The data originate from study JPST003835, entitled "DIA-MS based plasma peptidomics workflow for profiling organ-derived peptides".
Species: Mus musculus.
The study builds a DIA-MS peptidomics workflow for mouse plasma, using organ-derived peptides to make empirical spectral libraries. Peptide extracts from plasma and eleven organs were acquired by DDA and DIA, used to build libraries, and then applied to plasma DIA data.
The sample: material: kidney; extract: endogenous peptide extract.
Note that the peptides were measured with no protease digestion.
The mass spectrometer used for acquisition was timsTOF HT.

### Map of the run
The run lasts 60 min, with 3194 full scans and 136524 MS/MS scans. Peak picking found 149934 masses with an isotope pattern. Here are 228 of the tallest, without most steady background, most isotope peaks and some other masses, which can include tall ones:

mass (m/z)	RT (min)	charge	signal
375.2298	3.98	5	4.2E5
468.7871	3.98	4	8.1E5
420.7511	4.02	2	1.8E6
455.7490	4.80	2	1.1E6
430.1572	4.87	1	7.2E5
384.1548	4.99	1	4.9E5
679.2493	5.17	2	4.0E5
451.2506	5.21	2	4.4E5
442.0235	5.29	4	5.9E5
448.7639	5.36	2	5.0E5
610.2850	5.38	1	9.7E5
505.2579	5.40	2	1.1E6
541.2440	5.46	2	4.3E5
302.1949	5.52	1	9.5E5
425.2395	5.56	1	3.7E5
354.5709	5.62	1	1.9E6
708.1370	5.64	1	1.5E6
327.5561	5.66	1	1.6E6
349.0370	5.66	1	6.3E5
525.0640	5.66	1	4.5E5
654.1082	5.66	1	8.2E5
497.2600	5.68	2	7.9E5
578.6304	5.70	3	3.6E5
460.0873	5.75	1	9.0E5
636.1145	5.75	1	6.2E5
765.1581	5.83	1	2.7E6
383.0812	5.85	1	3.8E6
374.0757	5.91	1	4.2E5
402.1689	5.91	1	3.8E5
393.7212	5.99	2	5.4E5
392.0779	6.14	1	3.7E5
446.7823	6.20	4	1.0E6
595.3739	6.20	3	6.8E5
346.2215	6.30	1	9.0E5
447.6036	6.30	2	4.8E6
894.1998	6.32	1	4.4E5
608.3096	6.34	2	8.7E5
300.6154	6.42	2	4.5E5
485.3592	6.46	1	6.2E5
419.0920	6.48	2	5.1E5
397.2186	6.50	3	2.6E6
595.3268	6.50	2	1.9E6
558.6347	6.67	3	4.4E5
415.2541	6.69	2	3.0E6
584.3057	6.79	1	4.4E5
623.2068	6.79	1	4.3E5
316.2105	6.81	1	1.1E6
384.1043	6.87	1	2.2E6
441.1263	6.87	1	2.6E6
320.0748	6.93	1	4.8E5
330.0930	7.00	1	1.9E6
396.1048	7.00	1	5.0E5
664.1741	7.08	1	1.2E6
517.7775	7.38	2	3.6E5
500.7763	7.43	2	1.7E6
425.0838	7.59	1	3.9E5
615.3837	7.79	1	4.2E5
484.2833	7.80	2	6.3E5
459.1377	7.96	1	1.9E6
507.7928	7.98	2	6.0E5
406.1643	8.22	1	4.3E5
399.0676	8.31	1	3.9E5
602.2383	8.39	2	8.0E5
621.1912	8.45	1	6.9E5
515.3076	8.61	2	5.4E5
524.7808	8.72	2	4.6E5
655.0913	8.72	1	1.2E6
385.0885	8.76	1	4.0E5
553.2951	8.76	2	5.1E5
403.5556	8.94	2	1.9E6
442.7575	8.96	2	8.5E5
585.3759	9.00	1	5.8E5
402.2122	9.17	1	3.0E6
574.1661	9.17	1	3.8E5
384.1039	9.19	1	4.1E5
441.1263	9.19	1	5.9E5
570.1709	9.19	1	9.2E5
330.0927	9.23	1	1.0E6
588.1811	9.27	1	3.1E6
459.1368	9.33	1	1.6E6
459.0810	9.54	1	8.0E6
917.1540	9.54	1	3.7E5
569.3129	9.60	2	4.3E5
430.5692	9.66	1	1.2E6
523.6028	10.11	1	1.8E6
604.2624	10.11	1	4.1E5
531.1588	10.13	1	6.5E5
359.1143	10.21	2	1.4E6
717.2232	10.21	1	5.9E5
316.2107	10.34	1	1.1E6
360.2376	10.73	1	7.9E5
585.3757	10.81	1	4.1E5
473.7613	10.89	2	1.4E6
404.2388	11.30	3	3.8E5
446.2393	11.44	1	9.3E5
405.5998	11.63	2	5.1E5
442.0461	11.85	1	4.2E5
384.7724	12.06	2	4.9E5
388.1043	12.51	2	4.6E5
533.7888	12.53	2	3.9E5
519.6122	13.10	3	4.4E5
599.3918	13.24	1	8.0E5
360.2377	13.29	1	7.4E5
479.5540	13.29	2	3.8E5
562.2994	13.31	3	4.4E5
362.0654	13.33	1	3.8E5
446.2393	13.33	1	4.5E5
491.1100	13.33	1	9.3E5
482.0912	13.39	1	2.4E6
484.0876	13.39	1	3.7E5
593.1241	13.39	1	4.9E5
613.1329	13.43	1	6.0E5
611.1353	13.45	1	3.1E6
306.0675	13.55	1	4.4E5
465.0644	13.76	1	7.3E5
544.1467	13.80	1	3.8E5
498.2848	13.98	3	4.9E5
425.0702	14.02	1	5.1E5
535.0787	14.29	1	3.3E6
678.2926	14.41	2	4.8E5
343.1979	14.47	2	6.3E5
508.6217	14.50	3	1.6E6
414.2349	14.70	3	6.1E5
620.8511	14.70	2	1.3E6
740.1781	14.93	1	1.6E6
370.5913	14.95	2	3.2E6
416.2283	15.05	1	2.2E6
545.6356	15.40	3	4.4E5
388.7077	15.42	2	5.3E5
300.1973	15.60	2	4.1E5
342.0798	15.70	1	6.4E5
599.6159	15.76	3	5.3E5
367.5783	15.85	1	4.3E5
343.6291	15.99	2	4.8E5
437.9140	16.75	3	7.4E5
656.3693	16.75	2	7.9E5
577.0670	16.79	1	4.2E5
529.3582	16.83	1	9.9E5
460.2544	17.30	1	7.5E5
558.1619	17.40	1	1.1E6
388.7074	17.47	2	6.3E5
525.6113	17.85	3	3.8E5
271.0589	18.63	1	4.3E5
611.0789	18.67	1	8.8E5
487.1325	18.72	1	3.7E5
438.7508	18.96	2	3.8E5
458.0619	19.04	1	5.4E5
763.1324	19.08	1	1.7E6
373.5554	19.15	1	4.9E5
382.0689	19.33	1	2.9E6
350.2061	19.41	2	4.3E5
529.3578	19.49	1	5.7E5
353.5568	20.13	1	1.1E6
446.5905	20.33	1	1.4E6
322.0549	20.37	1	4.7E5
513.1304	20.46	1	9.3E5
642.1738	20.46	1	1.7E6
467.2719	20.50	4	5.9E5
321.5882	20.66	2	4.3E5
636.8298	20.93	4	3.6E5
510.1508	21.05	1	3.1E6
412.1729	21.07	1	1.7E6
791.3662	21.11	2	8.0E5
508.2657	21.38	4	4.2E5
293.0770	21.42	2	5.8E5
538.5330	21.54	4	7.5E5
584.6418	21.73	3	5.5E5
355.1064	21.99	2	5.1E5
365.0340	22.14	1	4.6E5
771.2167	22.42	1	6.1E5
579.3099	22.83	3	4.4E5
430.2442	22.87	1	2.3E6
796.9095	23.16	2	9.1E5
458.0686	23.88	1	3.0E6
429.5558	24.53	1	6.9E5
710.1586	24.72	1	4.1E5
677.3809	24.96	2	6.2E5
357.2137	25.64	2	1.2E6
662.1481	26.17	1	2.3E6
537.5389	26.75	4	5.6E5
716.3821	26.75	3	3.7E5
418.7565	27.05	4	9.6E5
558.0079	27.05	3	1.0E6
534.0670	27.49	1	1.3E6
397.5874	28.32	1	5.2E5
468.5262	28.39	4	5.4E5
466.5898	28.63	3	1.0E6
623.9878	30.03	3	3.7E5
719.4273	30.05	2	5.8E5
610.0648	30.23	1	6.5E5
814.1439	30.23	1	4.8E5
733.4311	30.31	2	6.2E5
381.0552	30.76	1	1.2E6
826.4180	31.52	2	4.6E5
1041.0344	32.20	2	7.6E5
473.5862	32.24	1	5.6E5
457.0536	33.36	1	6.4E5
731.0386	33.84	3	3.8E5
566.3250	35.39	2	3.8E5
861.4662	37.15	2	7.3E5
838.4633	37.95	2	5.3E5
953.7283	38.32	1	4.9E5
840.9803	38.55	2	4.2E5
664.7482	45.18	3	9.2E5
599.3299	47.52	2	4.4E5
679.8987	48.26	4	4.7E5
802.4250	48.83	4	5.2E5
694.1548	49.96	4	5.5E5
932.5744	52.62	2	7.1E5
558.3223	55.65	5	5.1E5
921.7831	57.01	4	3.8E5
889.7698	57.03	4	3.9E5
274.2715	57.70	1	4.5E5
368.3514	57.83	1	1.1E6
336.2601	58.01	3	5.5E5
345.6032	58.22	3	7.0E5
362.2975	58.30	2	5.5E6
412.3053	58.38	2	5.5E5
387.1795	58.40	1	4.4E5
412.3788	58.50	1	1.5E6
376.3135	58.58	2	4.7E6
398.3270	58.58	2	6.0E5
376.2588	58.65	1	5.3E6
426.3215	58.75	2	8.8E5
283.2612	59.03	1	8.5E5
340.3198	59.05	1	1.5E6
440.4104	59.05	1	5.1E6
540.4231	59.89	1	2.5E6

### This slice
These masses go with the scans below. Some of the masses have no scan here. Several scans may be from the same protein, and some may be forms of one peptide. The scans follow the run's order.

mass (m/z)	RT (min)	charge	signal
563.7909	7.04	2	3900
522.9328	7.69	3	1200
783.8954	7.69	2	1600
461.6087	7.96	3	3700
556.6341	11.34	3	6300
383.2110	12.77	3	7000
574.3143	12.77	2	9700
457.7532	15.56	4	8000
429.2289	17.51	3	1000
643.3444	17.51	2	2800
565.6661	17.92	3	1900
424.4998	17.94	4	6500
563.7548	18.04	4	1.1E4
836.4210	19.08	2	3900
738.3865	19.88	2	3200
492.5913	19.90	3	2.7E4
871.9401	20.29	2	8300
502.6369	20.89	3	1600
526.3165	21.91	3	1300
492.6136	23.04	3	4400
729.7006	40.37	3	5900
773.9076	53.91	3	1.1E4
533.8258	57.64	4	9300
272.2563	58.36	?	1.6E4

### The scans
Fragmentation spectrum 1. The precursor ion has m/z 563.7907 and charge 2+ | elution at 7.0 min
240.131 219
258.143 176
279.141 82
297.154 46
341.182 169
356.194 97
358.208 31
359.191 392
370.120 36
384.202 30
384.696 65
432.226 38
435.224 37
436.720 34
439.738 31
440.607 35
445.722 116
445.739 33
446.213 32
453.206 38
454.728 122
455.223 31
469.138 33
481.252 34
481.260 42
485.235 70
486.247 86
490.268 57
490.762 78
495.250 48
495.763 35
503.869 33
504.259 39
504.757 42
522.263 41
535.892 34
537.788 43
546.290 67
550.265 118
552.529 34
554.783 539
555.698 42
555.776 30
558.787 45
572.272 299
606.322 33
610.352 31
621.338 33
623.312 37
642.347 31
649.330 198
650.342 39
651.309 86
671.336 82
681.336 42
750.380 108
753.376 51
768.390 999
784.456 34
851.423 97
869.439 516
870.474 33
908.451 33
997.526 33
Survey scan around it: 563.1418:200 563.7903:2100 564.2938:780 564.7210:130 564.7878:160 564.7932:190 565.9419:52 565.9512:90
Fragment ions: {"356.194": "y3", "485.235": "y4", "572.272": "y5", "671.336": "y6", "768.390": "y7", "384.696": "y7 2+", "869.439": "y8", "435.224": "y8 2+", "997.526": "y9", "258.143": "b2", "359.191": "b3", "642.347": "b6", "908.451": "b8", "454.728": "b8 2+", "504.259": "b9 2+", "750.380": "y7-H2O", "851.423": "y8-H2O", "490.268": "y9-H2O 2+", "490.762": "y9-NH3 2+", "240.131": "b2-H2O", "341.182": "b3-H2O", "753.376": "b7-H2O", "445.722": "b8-H2O 2+", "446.213": "b8-NH3 2+", "495.250": "b9-H2O 2+", "554.783": "prec-H2O 2+", "453.206": "internal-VSEH", "550.265": "internal-PVSEH", "649.330": "internal-PVSEHV", "504.757": "b9 2+ 13C"}
Peptide call: EKTPVSEHVT (confidence 90%); or AAPGTSSVPAPTA (confidence 5%)
More than one peptide fits the precursor and some of the fragments.
From: Albumin (Alb, P07724)

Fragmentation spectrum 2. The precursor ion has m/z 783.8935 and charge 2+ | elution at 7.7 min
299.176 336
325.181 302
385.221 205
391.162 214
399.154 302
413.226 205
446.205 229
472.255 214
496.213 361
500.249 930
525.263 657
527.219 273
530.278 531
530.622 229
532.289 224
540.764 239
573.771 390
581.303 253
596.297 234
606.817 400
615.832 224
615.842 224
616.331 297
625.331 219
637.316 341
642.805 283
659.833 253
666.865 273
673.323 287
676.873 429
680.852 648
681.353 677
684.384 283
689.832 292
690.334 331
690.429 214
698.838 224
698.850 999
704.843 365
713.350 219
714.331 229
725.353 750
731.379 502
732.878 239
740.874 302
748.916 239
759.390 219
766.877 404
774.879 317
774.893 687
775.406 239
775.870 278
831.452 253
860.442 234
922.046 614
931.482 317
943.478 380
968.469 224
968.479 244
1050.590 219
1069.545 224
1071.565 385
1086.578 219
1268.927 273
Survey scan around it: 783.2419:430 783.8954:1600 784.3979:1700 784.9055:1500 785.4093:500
Fragment ions: {"496.213": "y5", "725.353": "y7", "968.469": "y9", "698.838": "y13 2+", "299.176": "b3", "500.249": "b5", "714.331": "b7", "943.478": "b9", "472.255": "b9 2+", "1071.565": "b10", "680.852": "b13 2+", "731.379": "b14 2+", "391.162": "y4-H2O", "525.263": "y10-H2O 2+", "689.832": "y13-H2O 2+", "690.334": "y13-NH3 2+", "581.303": "b6-H2O", "606.817": "b12-NH3 2+", "774.893": "prec-H2O 2+", "681.353": "b13 2+ 13C"}
Peptide call: AVQNSVDKTKSAMTS (confidence 99%)
From: Perilipin-3 (Plin3, Q9DBG5)

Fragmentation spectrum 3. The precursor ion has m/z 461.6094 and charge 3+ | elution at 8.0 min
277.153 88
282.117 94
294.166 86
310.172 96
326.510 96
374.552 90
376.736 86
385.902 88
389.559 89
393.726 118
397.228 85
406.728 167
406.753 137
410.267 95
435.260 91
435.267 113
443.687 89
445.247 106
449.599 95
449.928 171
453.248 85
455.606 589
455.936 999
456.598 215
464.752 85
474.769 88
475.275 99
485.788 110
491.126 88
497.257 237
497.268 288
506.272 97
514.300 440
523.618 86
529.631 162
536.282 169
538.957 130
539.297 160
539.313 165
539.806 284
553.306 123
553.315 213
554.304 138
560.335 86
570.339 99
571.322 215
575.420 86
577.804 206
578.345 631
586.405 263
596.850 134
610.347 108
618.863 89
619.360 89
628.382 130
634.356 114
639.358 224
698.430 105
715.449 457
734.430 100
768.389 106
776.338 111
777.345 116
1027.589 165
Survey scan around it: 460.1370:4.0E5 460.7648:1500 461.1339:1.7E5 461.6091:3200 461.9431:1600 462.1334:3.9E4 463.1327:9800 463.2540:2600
Fragment ions: {"586.405": "y5", "715.449": "y6", "406.753": "y7 2+", "435.267": "y8 2+", "485.788": "y9 2+", "1027.589": "y10", "578.345": "y11 2+", "385.902": "y11 3+", "514.300": "b5", "571.322": "b6", "618.863": "b12 2+", "698.430": "y6-NH3", "619.360": "y12-NH3 2+", "497.268": "b5-NH3", "553.306": "b6-H2O", "554.304": "b6-NH3", "277.153": "b6-H2O 2+", "497.257": "b10-NH3 2+", "610.347": "b12-NH3 2+", "455.606": "prec-H2O 3+", "455.936": "prec-NH3 3+"}
Peptide call: QVKGTGPEGRIIK (confidence 99%)
From: Dihydrolipoyllysine-residue acetyltransferase component of pyruvate dehydrogenase complex, mitochondrial (Dlat, Q8BMF4)

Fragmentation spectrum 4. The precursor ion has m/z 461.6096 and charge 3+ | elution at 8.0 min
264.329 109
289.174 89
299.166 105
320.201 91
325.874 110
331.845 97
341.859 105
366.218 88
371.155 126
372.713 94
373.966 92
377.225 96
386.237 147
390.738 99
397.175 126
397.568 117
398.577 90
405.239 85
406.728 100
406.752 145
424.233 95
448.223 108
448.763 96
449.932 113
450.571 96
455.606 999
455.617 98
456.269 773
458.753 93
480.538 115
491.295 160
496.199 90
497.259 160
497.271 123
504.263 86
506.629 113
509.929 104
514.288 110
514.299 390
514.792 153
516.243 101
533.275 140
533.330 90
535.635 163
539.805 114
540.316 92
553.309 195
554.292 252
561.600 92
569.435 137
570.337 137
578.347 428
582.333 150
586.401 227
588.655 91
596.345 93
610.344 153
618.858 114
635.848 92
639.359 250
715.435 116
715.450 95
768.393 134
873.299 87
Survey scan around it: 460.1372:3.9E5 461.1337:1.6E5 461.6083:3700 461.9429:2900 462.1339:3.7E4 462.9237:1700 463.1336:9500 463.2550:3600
Same precursor as scan 3 and at about the same time. The peaks in common include scan 3's b5, b12 2+, y5, y6, y7 2+ and y11 2+.
Fragment ions: {"586.401": "y5", "715.450": "y6", "406.752": "y7 2+", "578.347": "y11 2+", "514.299": "b5", "618.858": "b12 2+", "497.271": "b5-NH3", "553.309": "b6-H2O", "554.292": "b6-NH3", "497.259": "b10-NH3 2+", "610.344": "b12-NH3 2+", "455.606": "prec-H2O 3+", "386.237": "internal-VKGT"}
Peptide call: QVKGTGPEGRIIK (confidence 99%)
From: Dihydrolipoyllysine-residue acetyltransferase component of pyruvate dehydrogenase complex, mitochondrial (Dlat, Q8BMF4)

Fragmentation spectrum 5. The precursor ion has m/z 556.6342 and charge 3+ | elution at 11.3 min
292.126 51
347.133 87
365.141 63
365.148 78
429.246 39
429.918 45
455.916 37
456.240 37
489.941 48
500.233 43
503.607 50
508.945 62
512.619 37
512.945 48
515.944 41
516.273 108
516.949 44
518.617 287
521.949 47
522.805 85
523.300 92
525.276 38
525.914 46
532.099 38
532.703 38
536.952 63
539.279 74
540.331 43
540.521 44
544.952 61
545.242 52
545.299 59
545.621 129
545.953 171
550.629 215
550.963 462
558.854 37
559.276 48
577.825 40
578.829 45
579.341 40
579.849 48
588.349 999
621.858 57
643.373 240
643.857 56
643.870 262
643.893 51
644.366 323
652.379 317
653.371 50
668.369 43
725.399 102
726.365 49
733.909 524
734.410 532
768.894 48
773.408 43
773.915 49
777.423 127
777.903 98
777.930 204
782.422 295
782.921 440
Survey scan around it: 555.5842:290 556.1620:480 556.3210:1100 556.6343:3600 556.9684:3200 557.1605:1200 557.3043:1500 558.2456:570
Fragment ions: {"588.349": "y10 2+", "652.379": "y11 2+", "733.909": "y12 2+", "777.423": "y13 2+", "518.617": "y13 3+", "365.148": "b3", "768.894": "b13 2+", "579.341": "y10-H2O 2+", "643.373": "y11-H2O 2+", "643.870": "y11-NH3 2+", "725.399": "y12-NH3 2+", "347.133": "b3-H2O", "550.629": "prec-H2O 3+", "550.963": "prec-NH3 3+", "644.366": "y11-NH3 2+ 13C", "734.410": "y12 2+ 13C", "777.930": "y13 2+ 13C"}
Peptide call: NSYQPTNKGRYKVL (confidence 90%)
From: Probable ATP-dependent RNA helicase DDX46 (Ddx46, Q569Z5)

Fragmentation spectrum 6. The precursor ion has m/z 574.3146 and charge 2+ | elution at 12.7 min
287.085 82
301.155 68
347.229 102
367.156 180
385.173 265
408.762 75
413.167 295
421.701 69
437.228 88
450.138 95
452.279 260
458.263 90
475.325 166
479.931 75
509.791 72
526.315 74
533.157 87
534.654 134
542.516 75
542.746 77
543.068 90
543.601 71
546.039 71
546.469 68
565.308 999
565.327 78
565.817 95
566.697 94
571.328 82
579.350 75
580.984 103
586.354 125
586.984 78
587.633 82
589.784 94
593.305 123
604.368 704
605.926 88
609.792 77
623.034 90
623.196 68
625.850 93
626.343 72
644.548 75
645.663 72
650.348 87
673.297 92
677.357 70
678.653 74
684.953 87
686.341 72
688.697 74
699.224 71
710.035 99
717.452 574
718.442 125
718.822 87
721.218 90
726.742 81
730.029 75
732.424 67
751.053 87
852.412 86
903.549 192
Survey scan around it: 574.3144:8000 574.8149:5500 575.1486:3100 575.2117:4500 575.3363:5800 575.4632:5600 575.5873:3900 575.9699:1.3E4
Fragment ions: {"347.229": "y3", "475.325": "y4", "604.368": "y5", "717.452": "y6", "408.762": "y7 2+", "903.549": "y8", "452.279": "y8 2+", "509.791": "y9 2+", "673.297": "b6", "586.354": "y5-H2O", "413.167": "b4-H2O", "565.308": "prec-H2O 2+", "458.263": "internal-IEKS"}
Peptide call: EDSVIEKSLK (confidence 99%)
From: Mitochondrial proton/calcium exchanger protein (Letm1, Q9Z2I0)

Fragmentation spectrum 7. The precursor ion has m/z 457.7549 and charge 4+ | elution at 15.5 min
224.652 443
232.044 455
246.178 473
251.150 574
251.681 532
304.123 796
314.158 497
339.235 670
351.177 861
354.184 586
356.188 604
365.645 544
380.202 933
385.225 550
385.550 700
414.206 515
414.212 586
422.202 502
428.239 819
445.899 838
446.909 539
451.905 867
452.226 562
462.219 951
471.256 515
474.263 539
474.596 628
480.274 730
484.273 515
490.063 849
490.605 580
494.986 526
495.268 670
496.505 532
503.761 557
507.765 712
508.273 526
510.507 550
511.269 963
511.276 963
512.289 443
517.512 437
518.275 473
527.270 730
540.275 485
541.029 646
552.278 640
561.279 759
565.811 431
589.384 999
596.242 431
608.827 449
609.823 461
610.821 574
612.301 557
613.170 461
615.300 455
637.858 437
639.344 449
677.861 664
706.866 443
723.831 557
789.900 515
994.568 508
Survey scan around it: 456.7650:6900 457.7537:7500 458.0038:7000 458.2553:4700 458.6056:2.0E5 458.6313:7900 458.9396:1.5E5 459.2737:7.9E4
Fragment ions: none made
Peptide call: unknown

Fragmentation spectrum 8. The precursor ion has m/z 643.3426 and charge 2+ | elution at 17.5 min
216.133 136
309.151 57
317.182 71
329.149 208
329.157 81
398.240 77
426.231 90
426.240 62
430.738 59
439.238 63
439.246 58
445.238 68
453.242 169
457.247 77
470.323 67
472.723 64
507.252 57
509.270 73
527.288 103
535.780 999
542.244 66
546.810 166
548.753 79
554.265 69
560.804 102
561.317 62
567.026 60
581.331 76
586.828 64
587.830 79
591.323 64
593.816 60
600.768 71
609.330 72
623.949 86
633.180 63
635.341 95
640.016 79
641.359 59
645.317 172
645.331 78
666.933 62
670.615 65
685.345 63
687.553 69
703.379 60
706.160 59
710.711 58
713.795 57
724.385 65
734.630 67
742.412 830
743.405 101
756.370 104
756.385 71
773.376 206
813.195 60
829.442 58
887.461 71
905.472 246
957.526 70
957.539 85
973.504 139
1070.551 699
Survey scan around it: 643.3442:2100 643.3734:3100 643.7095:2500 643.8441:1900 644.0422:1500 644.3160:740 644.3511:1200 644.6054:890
Fragment ions: {"329.149": "y2", "457.247": "y3", "645.317": "y5", "773.376": "y6", "973.504": "y8", "1070.551": "y9", "535.780": "y9 2+", "216.133": "b2", "641.359": "b6", "742.412": "b7", "829.442": "b8", "957.539": "b9", "560.804": "b10 2+", "756.370": "y6-NH3", "591.323": "y10-NH3 2+", "724.385": "b7-H2O", "317.182": "internal-TSK", "426.231": "internal-PSLQ", "445.238": "internal-QTSK"}
Peptide call: SKPSLQTSKYF (confidence 99%)
From: Serine/threonine-protein kinase LMTK2 (Lmtk2, Q3TYD6)

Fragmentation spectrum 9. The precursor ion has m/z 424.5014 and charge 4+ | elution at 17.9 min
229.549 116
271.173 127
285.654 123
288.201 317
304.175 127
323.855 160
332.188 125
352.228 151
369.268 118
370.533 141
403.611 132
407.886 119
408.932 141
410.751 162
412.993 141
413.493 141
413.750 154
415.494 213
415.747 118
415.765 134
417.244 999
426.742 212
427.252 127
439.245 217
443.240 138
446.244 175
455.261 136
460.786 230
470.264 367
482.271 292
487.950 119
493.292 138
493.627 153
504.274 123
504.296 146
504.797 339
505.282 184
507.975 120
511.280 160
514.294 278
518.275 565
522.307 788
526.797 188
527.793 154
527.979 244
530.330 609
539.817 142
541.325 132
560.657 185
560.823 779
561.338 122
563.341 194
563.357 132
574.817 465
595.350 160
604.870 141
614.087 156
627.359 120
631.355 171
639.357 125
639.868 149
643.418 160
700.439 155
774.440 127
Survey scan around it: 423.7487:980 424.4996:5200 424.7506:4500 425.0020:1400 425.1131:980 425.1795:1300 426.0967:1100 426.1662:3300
Fragment ions: {"288.201": "y2", "417.244": "y3", "530.330": "y4", "643.418": "y5", "700.439": "y6", "563.341": "y10 2+", "527.979": "y14 3+", "285.654": "b5 2+", "526.797": "b10 2+", "639.868": "b12 2+", "271.173": "y2-NH3", "439.245": "b8-NH3 2+", "518.275": "b10-NH3 2+", "574.817": "b11-NH3 2+", "631.355": "b12-NH3 2+"}
Peptide call: (+42.01)-ASGRRAPRTGLLELR (confidence 99%)
From: Alpha-1-syntrophin (Snta1, Q61234)

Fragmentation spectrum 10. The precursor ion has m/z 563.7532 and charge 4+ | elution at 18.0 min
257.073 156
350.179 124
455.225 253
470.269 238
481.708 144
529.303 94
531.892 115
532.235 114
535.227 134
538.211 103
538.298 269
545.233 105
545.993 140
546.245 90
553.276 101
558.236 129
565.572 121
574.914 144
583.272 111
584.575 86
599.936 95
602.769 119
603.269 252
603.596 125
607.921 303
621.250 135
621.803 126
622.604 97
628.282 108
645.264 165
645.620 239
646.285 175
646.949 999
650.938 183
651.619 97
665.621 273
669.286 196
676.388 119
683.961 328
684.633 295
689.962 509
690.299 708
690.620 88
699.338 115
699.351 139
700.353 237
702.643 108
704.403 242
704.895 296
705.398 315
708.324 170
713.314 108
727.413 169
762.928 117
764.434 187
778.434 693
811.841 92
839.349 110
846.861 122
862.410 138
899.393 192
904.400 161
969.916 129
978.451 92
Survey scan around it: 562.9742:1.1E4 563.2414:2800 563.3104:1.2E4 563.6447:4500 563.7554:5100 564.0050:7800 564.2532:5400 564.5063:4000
Fragment ions: {"699.338": "y6", "350.179": "y6 2+", "862.410": "y7", "839.349": "y14 2+", "690.299": "b6"}
Peptide call: SPNYLDDPTNSWYHTQNLS (confidence 60%); or other (confidence 40%)
From: Homeobox protein DLX-3 (Dlx3, Q64205), if the peptide is right

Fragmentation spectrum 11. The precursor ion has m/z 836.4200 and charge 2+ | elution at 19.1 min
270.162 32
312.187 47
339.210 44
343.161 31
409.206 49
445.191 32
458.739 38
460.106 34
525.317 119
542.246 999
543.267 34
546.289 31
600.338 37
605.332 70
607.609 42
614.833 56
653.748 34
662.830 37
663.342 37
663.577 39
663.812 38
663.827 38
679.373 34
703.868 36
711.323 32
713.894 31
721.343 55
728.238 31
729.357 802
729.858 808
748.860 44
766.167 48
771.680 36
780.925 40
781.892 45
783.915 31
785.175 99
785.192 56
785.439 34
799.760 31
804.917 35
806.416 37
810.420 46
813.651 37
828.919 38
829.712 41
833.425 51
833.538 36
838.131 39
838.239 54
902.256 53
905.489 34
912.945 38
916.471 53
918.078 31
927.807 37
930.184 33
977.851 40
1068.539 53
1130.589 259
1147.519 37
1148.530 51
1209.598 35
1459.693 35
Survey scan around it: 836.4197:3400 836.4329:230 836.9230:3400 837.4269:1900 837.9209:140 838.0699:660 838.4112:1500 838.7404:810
Fragment ions: {"445.191": "y4", "542.246": "y5", "1147.519": "y11", "729.357": "y14 2+", "312.187": "b3", "525.317": "b5", "905.489": "b9", "1130.589": "b11", "605.332": "b6-NH3", "703.868": "b14-NH3 2+", "409.206": "internal-PPVD", "729.858": "y14 2+ 13C", "1148.530": "y11 13C"}
Peptide call: TLPGRPGPEPQPPVDD (confidence 90%)
From: Mitochondrial proton/calcium exchanger protein (Letm1, Q9Z2I0)

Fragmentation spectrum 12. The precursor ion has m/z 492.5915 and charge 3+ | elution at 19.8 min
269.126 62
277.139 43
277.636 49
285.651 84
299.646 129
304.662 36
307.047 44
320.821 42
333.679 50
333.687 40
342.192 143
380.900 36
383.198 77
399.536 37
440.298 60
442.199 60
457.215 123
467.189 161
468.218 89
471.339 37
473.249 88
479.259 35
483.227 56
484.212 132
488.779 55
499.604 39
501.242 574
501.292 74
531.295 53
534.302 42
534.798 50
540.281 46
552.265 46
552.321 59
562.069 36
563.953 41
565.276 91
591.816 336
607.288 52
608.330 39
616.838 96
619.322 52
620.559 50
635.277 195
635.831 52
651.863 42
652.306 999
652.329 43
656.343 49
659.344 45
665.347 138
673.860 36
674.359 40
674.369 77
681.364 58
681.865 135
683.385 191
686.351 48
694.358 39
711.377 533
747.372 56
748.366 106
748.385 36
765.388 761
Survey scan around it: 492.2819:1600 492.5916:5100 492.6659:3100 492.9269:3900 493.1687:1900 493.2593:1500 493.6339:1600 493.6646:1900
Fragment ions: {"565.276": "y4", "652.306": "y5", "765.388": "y6", "383.198": "y6 2+", "616.838": "y10 2+", "681.364": "y11 2+", "501.242": "b4", "299.646": "b5 2+", "711.377": "b6", "534.302": "b9 2+", "591.816": "b10 2+", "665.347": "b11 2+", "635.277": "y5-NH3", "747.372": "y6-H2O", "748.366": "y6-NH3", "479.259": "y8-H2O 2+", "608.330": "y10-NH3 2+", "483.227": "b4-H2O", "484.212": "b4-NH3", "694.358": "b6-NH3", "656.343": "b11-H2O 2+", "473.249": "a4", "683.385": "a6"}
Peptide call: NERTPLLSRDFQ (confidence 99%)
From: DNA damage-regulated autophagy modulator protein 2 (Dram2, Q9CR48)

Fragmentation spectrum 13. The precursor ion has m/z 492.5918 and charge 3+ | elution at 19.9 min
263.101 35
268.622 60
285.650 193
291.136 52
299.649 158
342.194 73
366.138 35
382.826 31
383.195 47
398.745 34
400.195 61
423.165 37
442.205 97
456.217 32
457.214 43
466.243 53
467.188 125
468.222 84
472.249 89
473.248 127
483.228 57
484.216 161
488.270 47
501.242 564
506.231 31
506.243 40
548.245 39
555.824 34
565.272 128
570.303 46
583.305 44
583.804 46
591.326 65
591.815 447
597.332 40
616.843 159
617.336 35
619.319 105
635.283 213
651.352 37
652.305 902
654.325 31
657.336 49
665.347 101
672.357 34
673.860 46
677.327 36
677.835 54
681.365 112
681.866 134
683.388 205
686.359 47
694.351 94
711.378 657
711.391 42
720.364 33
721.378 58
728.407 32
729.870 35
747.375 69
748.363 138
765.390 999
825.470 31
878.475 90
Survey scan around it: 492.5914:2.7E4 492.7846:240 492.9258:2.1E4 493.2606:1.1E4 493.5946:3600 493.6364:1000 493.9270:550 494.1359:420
Same precursor as scan 12 and at about the same time. Shared peaks include scan 12's b10 2+, b11 2+, y4, y5, y6, y6 2+, y10 2+ and y11 2+.
Fragment ions: {"565.272": "y4", "652.305": "y5", "765.390": "y6", "383.195": "y6 2+", "878.475": "y7", "488.270": "y8 2+", "616.843": "y10 2+", "681.365": "y11 2+", "400.195": "b3", "501.242": "b4", "299.649": "b5 2+", "711.378": "b6", "591.815": "b10 2+", "665.347": "b11 2+", "548.245": "y4-NH3", "635.283": "y5-NH3", "747.375": "y6-H2O", "748.363": "y6-NH3", "672.357": "y11-H2O 2+", "483.228": "b4-H2O", "484.216": "b4-NH3", "291.136": "b5-NH3 2+", "694.351": "b6-NH3", "583.305": "b10-NH3 2+", "473.248": "a4", "683.388": "a6", "263.101": "internal-DF", "472.249": "internal-LSRD", "583.804": "b10-NH3 2+ 13C", "681.866": "y11 2+ 13C"}
Peptide call: NERTPLLSRDFQ (confidence 99%)
From: DNA damage-regulated autophagy modulator protein 2 (Dram2, Q9CR48)

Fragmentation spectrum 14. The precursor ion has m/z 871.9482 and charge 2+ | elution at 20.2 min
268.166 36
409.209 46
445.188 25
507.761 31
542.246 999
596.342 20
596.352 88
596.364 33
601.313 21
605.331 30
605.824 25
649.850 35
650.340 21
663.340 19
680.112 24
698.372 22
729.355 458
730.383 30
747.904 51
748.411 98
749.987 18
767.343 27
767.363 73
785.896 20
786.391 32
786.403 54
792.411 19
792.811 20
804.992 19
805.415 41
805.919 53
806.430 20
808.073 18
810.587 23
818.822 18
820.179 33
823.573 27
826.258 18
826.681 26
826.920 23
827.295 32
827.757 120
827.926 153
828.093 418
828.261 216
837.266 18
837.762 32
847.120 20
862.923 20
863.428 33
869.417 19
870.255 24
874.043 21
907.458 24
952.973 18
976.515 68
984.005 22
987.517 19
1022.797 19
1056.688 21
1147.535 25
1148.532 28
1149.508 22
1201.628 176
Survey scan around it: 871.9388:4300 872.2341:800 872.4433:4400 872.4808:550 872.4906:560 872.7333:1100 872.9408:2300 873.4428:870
Against scan 11, this peptide measures about 71.06 Da heavier. The peaks in common include that scan's y4, y5, y11 and y14 2+. Shifted by that mass: that scan's b11 to 1201.628 (b12 here).
Fragment ions: {"445.188": "y4", "542.246": "y5", "767.363": "y7", "1147.535": "y11", "729.355": "y14 2+", "785.896": "y15 2+", "596.352": "b6", "976.515": "b10", "1201.628": "b12", "601.313": "b12 2+", "649.850": "b13 2+", "698.372": "b14 2+", "747.904": "b15 2+", "805.415": "b16 2+", "268.166": "b3-H2O", "862.923": "prec-H2O 2+", "863.428": "prec-NH3 2+", "409.209": "internal-PPVD", "786.391": "y15 2+ 13C", "805.919": "b16 2+ 13C", "1148.532": "y11 13C"}
Peptide call: ATLPGRPGPEPQPPVDD (confidence 90%)
From: Mitochondrial proton/calcium exchanger protein (Letm1, Q9Z2I0)

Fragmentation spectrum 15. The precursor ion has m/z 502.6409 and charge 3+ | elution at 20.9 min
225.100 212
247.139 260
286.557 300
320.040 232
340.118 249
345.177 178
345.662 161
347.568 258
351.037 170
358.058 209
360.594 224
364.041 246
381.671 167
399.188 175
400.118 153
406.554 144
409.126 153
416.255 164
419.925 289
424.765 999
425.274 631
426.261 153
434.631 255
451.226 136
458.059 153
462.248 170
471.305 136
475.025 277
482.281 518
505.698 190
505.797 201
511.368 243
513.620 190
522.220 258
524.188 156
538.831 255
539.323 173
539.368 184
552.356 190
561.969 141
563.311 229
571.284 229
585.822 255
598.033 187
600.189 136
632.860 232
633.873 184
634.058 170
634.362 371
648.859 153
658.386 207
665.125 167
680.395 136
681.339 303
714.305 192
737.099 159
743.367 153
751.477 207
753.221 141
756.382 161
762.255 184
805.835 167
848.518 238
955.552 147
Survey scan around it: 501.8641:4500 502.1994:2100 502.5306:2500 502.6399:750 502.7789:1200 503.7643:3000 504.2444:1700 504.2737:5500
Fragment ions: {"751.477": "y6", "848.518": "y7", "424.765": "y7 2+", "482.281": "y8 2+", "538.831": "y9 2+", "632.860": "y11 2+", "658.386": "b6", "955.552": "b9", "680.395": "b12 2+", "416.255": "y7-NH3 2+"}
Peptide call: LKSTLDPSLKIYK (confidence 90%)
From: Coiled-coil domain-containing protein 134 (Ccdc134, Q8C7V8)

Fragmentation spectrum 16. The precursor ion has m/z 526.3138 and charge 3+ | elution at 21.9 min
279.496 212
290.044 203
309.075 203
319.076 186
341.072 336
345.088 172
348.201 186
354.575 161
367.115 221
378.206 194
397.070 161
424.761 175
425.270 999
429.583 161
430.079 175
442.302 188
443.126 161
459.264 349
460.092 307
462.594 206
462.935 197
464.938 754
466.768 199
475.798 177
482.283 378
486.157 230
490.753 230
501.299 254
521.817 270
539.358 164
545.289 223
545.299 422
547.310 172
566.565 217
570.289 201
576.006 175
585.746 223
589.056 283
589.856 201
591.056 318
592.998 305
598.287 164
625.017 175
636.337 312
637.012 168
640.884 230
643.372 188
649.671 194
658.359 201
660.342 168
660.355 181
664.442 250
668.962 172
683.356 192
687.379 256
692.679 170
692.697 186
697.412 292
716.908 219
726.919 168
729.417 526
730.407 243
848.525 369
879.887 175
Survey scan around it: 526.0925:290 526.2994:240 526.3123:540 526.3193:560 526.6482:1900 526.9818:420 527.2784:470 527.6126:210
Compared with scan 15, this peptide measures about 71.02 Da heavier. Shared peaks include scan 15's y7, y7 2+ and y8 2+. Moved by the same mass: scan 15's b6 to 729.417 (b7 here).
Fragment ions: {"664.442": "y5", "848.525": "y7", "424.761": "y7 2+", "482.283": "y8 2+", "501.299": "b5", "729.417": "b7"}
Peptide call: ALKSTLDPSLKIYK (confidence 90%)
From: Coiled-coil domain-containing protein 134 (Ccdc134, Q8C7V8)

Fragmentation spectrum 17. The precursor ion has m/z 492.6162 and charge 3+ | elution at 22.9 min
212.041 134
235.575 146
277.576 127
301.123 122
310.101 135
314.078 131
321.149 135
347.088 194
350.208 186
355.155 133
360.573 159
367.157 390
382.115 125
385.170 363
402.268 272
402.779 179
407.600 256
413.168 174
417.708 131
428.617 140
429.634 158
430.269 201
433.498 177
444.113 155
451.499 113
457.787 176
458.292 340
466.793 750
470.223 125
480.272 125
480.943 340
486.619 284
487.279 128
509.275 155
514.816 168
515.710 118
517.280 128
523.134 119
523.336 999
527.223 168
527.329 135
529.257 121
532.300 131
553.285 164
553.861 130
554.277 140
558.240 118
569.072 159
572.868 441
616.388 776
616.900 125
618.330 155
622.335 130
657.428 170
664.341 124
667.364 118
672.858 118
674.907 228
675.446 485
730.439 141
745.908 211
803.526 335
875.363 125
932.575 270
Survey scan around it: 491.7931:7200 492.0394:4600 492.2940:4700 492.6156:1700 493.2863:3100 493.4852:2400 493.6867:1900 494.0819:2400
Relative to scan 6, this peptide measures about 328.21 Da heavier. Moved by the same mass, divided by the ion's charge: scan 6's y3 to 675.446 (y6 here), y4 to 803.526 (y7 here), y5 to 932.575 (y8 here), y7 2+ to 572.868 (y10 2+ here), y8 2+ to 616.388 (y11 2+ here).
Fragment ions: {"675.446": "y6", "803.526": "y7", "402.268": "y7 2+", "932.575": "y8", "466.793": "y8 2+", "523.336": "y9 2+", "572.868": "y10 2+", "616.388": "y11 2+", "458.292": "y4-NH3", "657.428": "y6-H2O", "457.787": "y8-H2O 2+", "514.816": "y9-NH3 2+", "413.168": "b4-H2O", "486.619": "prec-H2O 3+"}
Peptide call: EDSVIEKSLKSLK (confidence 99%)
From: Mitochondrial proton/calcium exchanger protein (Letm1, Q9Z2I0)

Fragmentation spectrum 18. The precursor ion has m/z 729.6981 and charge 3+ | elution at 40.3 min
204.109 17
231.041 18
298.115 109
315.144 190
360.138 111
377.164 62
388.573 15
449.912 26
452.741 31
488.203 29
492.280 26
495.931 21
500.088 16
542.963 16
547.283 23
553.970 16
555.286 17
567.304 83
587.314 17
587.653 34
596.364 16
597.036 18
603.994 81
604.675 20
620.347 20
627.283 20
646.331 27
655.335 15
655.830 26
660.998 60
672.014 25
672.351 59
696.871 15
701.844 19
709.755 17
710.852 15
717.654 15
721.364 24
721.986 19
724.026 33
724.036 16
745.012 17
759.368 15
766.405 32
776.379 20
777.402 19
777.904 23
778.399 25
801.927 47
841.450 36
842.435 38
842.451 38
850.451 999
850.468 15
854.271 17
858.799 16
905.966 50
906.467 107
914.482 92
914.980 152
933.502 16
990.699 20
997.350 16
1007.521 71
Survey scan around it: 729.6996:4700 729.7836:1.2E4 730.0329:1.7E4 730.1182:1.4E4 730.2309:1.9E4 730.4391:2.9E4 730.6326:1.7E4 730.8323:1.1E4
Fragment ions: {"492.280": "y4", "620.347": "y5", "452.741": "y7 2+", "766.405": "y12 2+", "801.927": "y13 2+", "850.451": "y14 2+", "567.304": "y14 3+", "914.482": "y15 2+", "1007.521": "y16 2+", "672.014": "y16 3+", "360.138": "b2", "488.203": "b3", "710.852": "b11 2+", "841.450": "y14-H2O 2+", "905.966": "y15-NH3 2+", "701.844": "b11-H2O 2+", "724.026": "prec-NH3 3+", "315.144": "internal-WQ", "555.286": "internal-PATER", "672.351": "y16 3+ 13C", "906.467": "y15-NH3 2+ 13C", "914.980": "y15 2+ 13C"}
Peptide call: (+42.01)-MWQPATERLQHFQTMLK (confidence 99%)
From: PTB-containing, cubilin and LRP1-interacting protein (Pid1, Q3UBG2)

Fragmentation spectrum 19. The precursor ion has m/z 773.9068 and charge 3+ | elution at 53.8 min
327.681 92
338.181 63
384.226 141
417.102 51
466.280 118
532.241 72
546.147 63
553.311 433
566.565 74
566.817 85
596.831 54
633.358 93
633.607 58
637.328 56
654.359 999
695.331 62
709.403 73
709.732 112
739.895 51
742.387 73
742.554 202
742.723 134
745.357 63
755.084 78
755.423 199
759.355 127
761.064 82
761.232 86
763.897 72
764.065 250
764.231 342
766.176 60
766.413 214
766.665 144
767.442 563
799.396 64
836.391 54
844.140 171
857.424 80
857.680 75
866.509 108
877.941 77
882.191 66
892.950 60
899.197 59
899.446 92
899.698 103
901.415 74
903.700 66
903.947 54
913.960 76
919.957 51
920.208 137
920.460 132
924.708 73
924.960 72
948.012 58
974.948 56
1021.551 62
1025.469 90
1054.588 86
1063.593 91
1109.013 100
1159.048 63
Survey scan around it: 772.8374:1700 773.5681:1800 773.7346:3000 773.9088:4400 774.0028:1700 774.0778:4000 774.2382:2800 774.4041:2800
Fragment ions: none made
Peptide call: unknown

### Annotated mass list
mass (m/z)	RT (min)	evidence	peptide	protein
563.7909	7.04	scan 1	EKTPVSEHVT	Alb
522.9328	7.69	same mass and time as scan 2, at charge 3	AVQNSVDKTKSAMTS	Plin3
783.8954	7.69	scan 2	AVQNSVDKTKSAMTS	Plin3
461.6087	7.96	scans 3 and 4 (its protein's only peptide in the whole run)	QVKGTGPEGRIIK	Dlat (rests on one peptide)
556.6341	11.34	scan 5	NSYQPTNKGRYKVL	Ddx46
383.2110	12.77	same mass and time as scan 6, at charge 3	EDSVIEKSLK	Letm1
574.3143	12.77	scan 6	EDSVIEKSLK	Letm1
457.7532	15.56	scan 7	unknown	-
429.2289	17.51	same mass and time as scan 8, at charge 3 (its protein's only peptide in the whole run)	SKPSLQTSKYF	Lmtk2 (rests on one peptide)
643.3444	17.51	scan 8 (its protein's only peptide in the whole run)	SKPSLQTSKYF	Lmtk2 (rests on one peptide)
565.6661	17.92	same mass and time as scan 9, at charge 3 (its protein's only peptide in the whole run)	(+42.01)-ASGRRAPRTGLLELR	Snta1 (rests on one peptide)
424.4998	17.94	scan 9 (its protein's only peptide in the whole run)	(+42.01)-ASGRRAPRTGLLELR	Snta1 (rests on one peptide)
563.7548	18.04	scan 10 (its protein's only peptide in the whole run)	SPNYLDDPTNSWYHTQNLS (uncertain)	Dlx3, if the peptide is right (rests on one peptide)
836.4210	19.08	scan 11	TLPGRPGPEPQPPVDD	Letm1
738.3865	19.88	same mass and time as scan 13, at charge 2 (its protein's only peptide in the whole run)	NERTPLLSRDFQ	Dram2 (rests on one peptide)
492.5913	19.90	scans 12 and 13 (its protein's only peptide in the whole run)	NERTPLLSRDFQ	Dram2 (rests on one peptide)
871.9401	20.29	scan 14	ATLPGRPGPEPQPPVDD	Letm1
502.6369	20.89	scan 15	LKSTLDPSLKIYK	Ccdc134
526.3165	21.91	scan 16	ALKSTLDPSLKIYK	Ccdc134
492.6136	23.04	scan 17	EDSVIEKSLKSLK	Letm1
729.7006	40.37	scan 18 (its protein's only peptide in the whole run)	(+42.01)-MWQPATERLQHFQTMLK	Pid1 (rests on one peptide)
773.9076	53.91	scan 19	unknown	-
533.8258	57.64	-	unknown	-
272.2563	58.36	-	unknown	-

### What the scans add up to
- Scans 6, 11, 14 and 17: 4 peptides of Mitochondrial proton/calcium exchanger protein (Letm1, Q9Z2I0). These scans cover residues 115-127 and 500-516 of its 738 residues.
- Scans 15 and 16: 2 peptides of Coiled-coil domain-containing protein 134 (Ccdc134, Q8C7V8). These scans cover residues 23-36 of its 229 residues.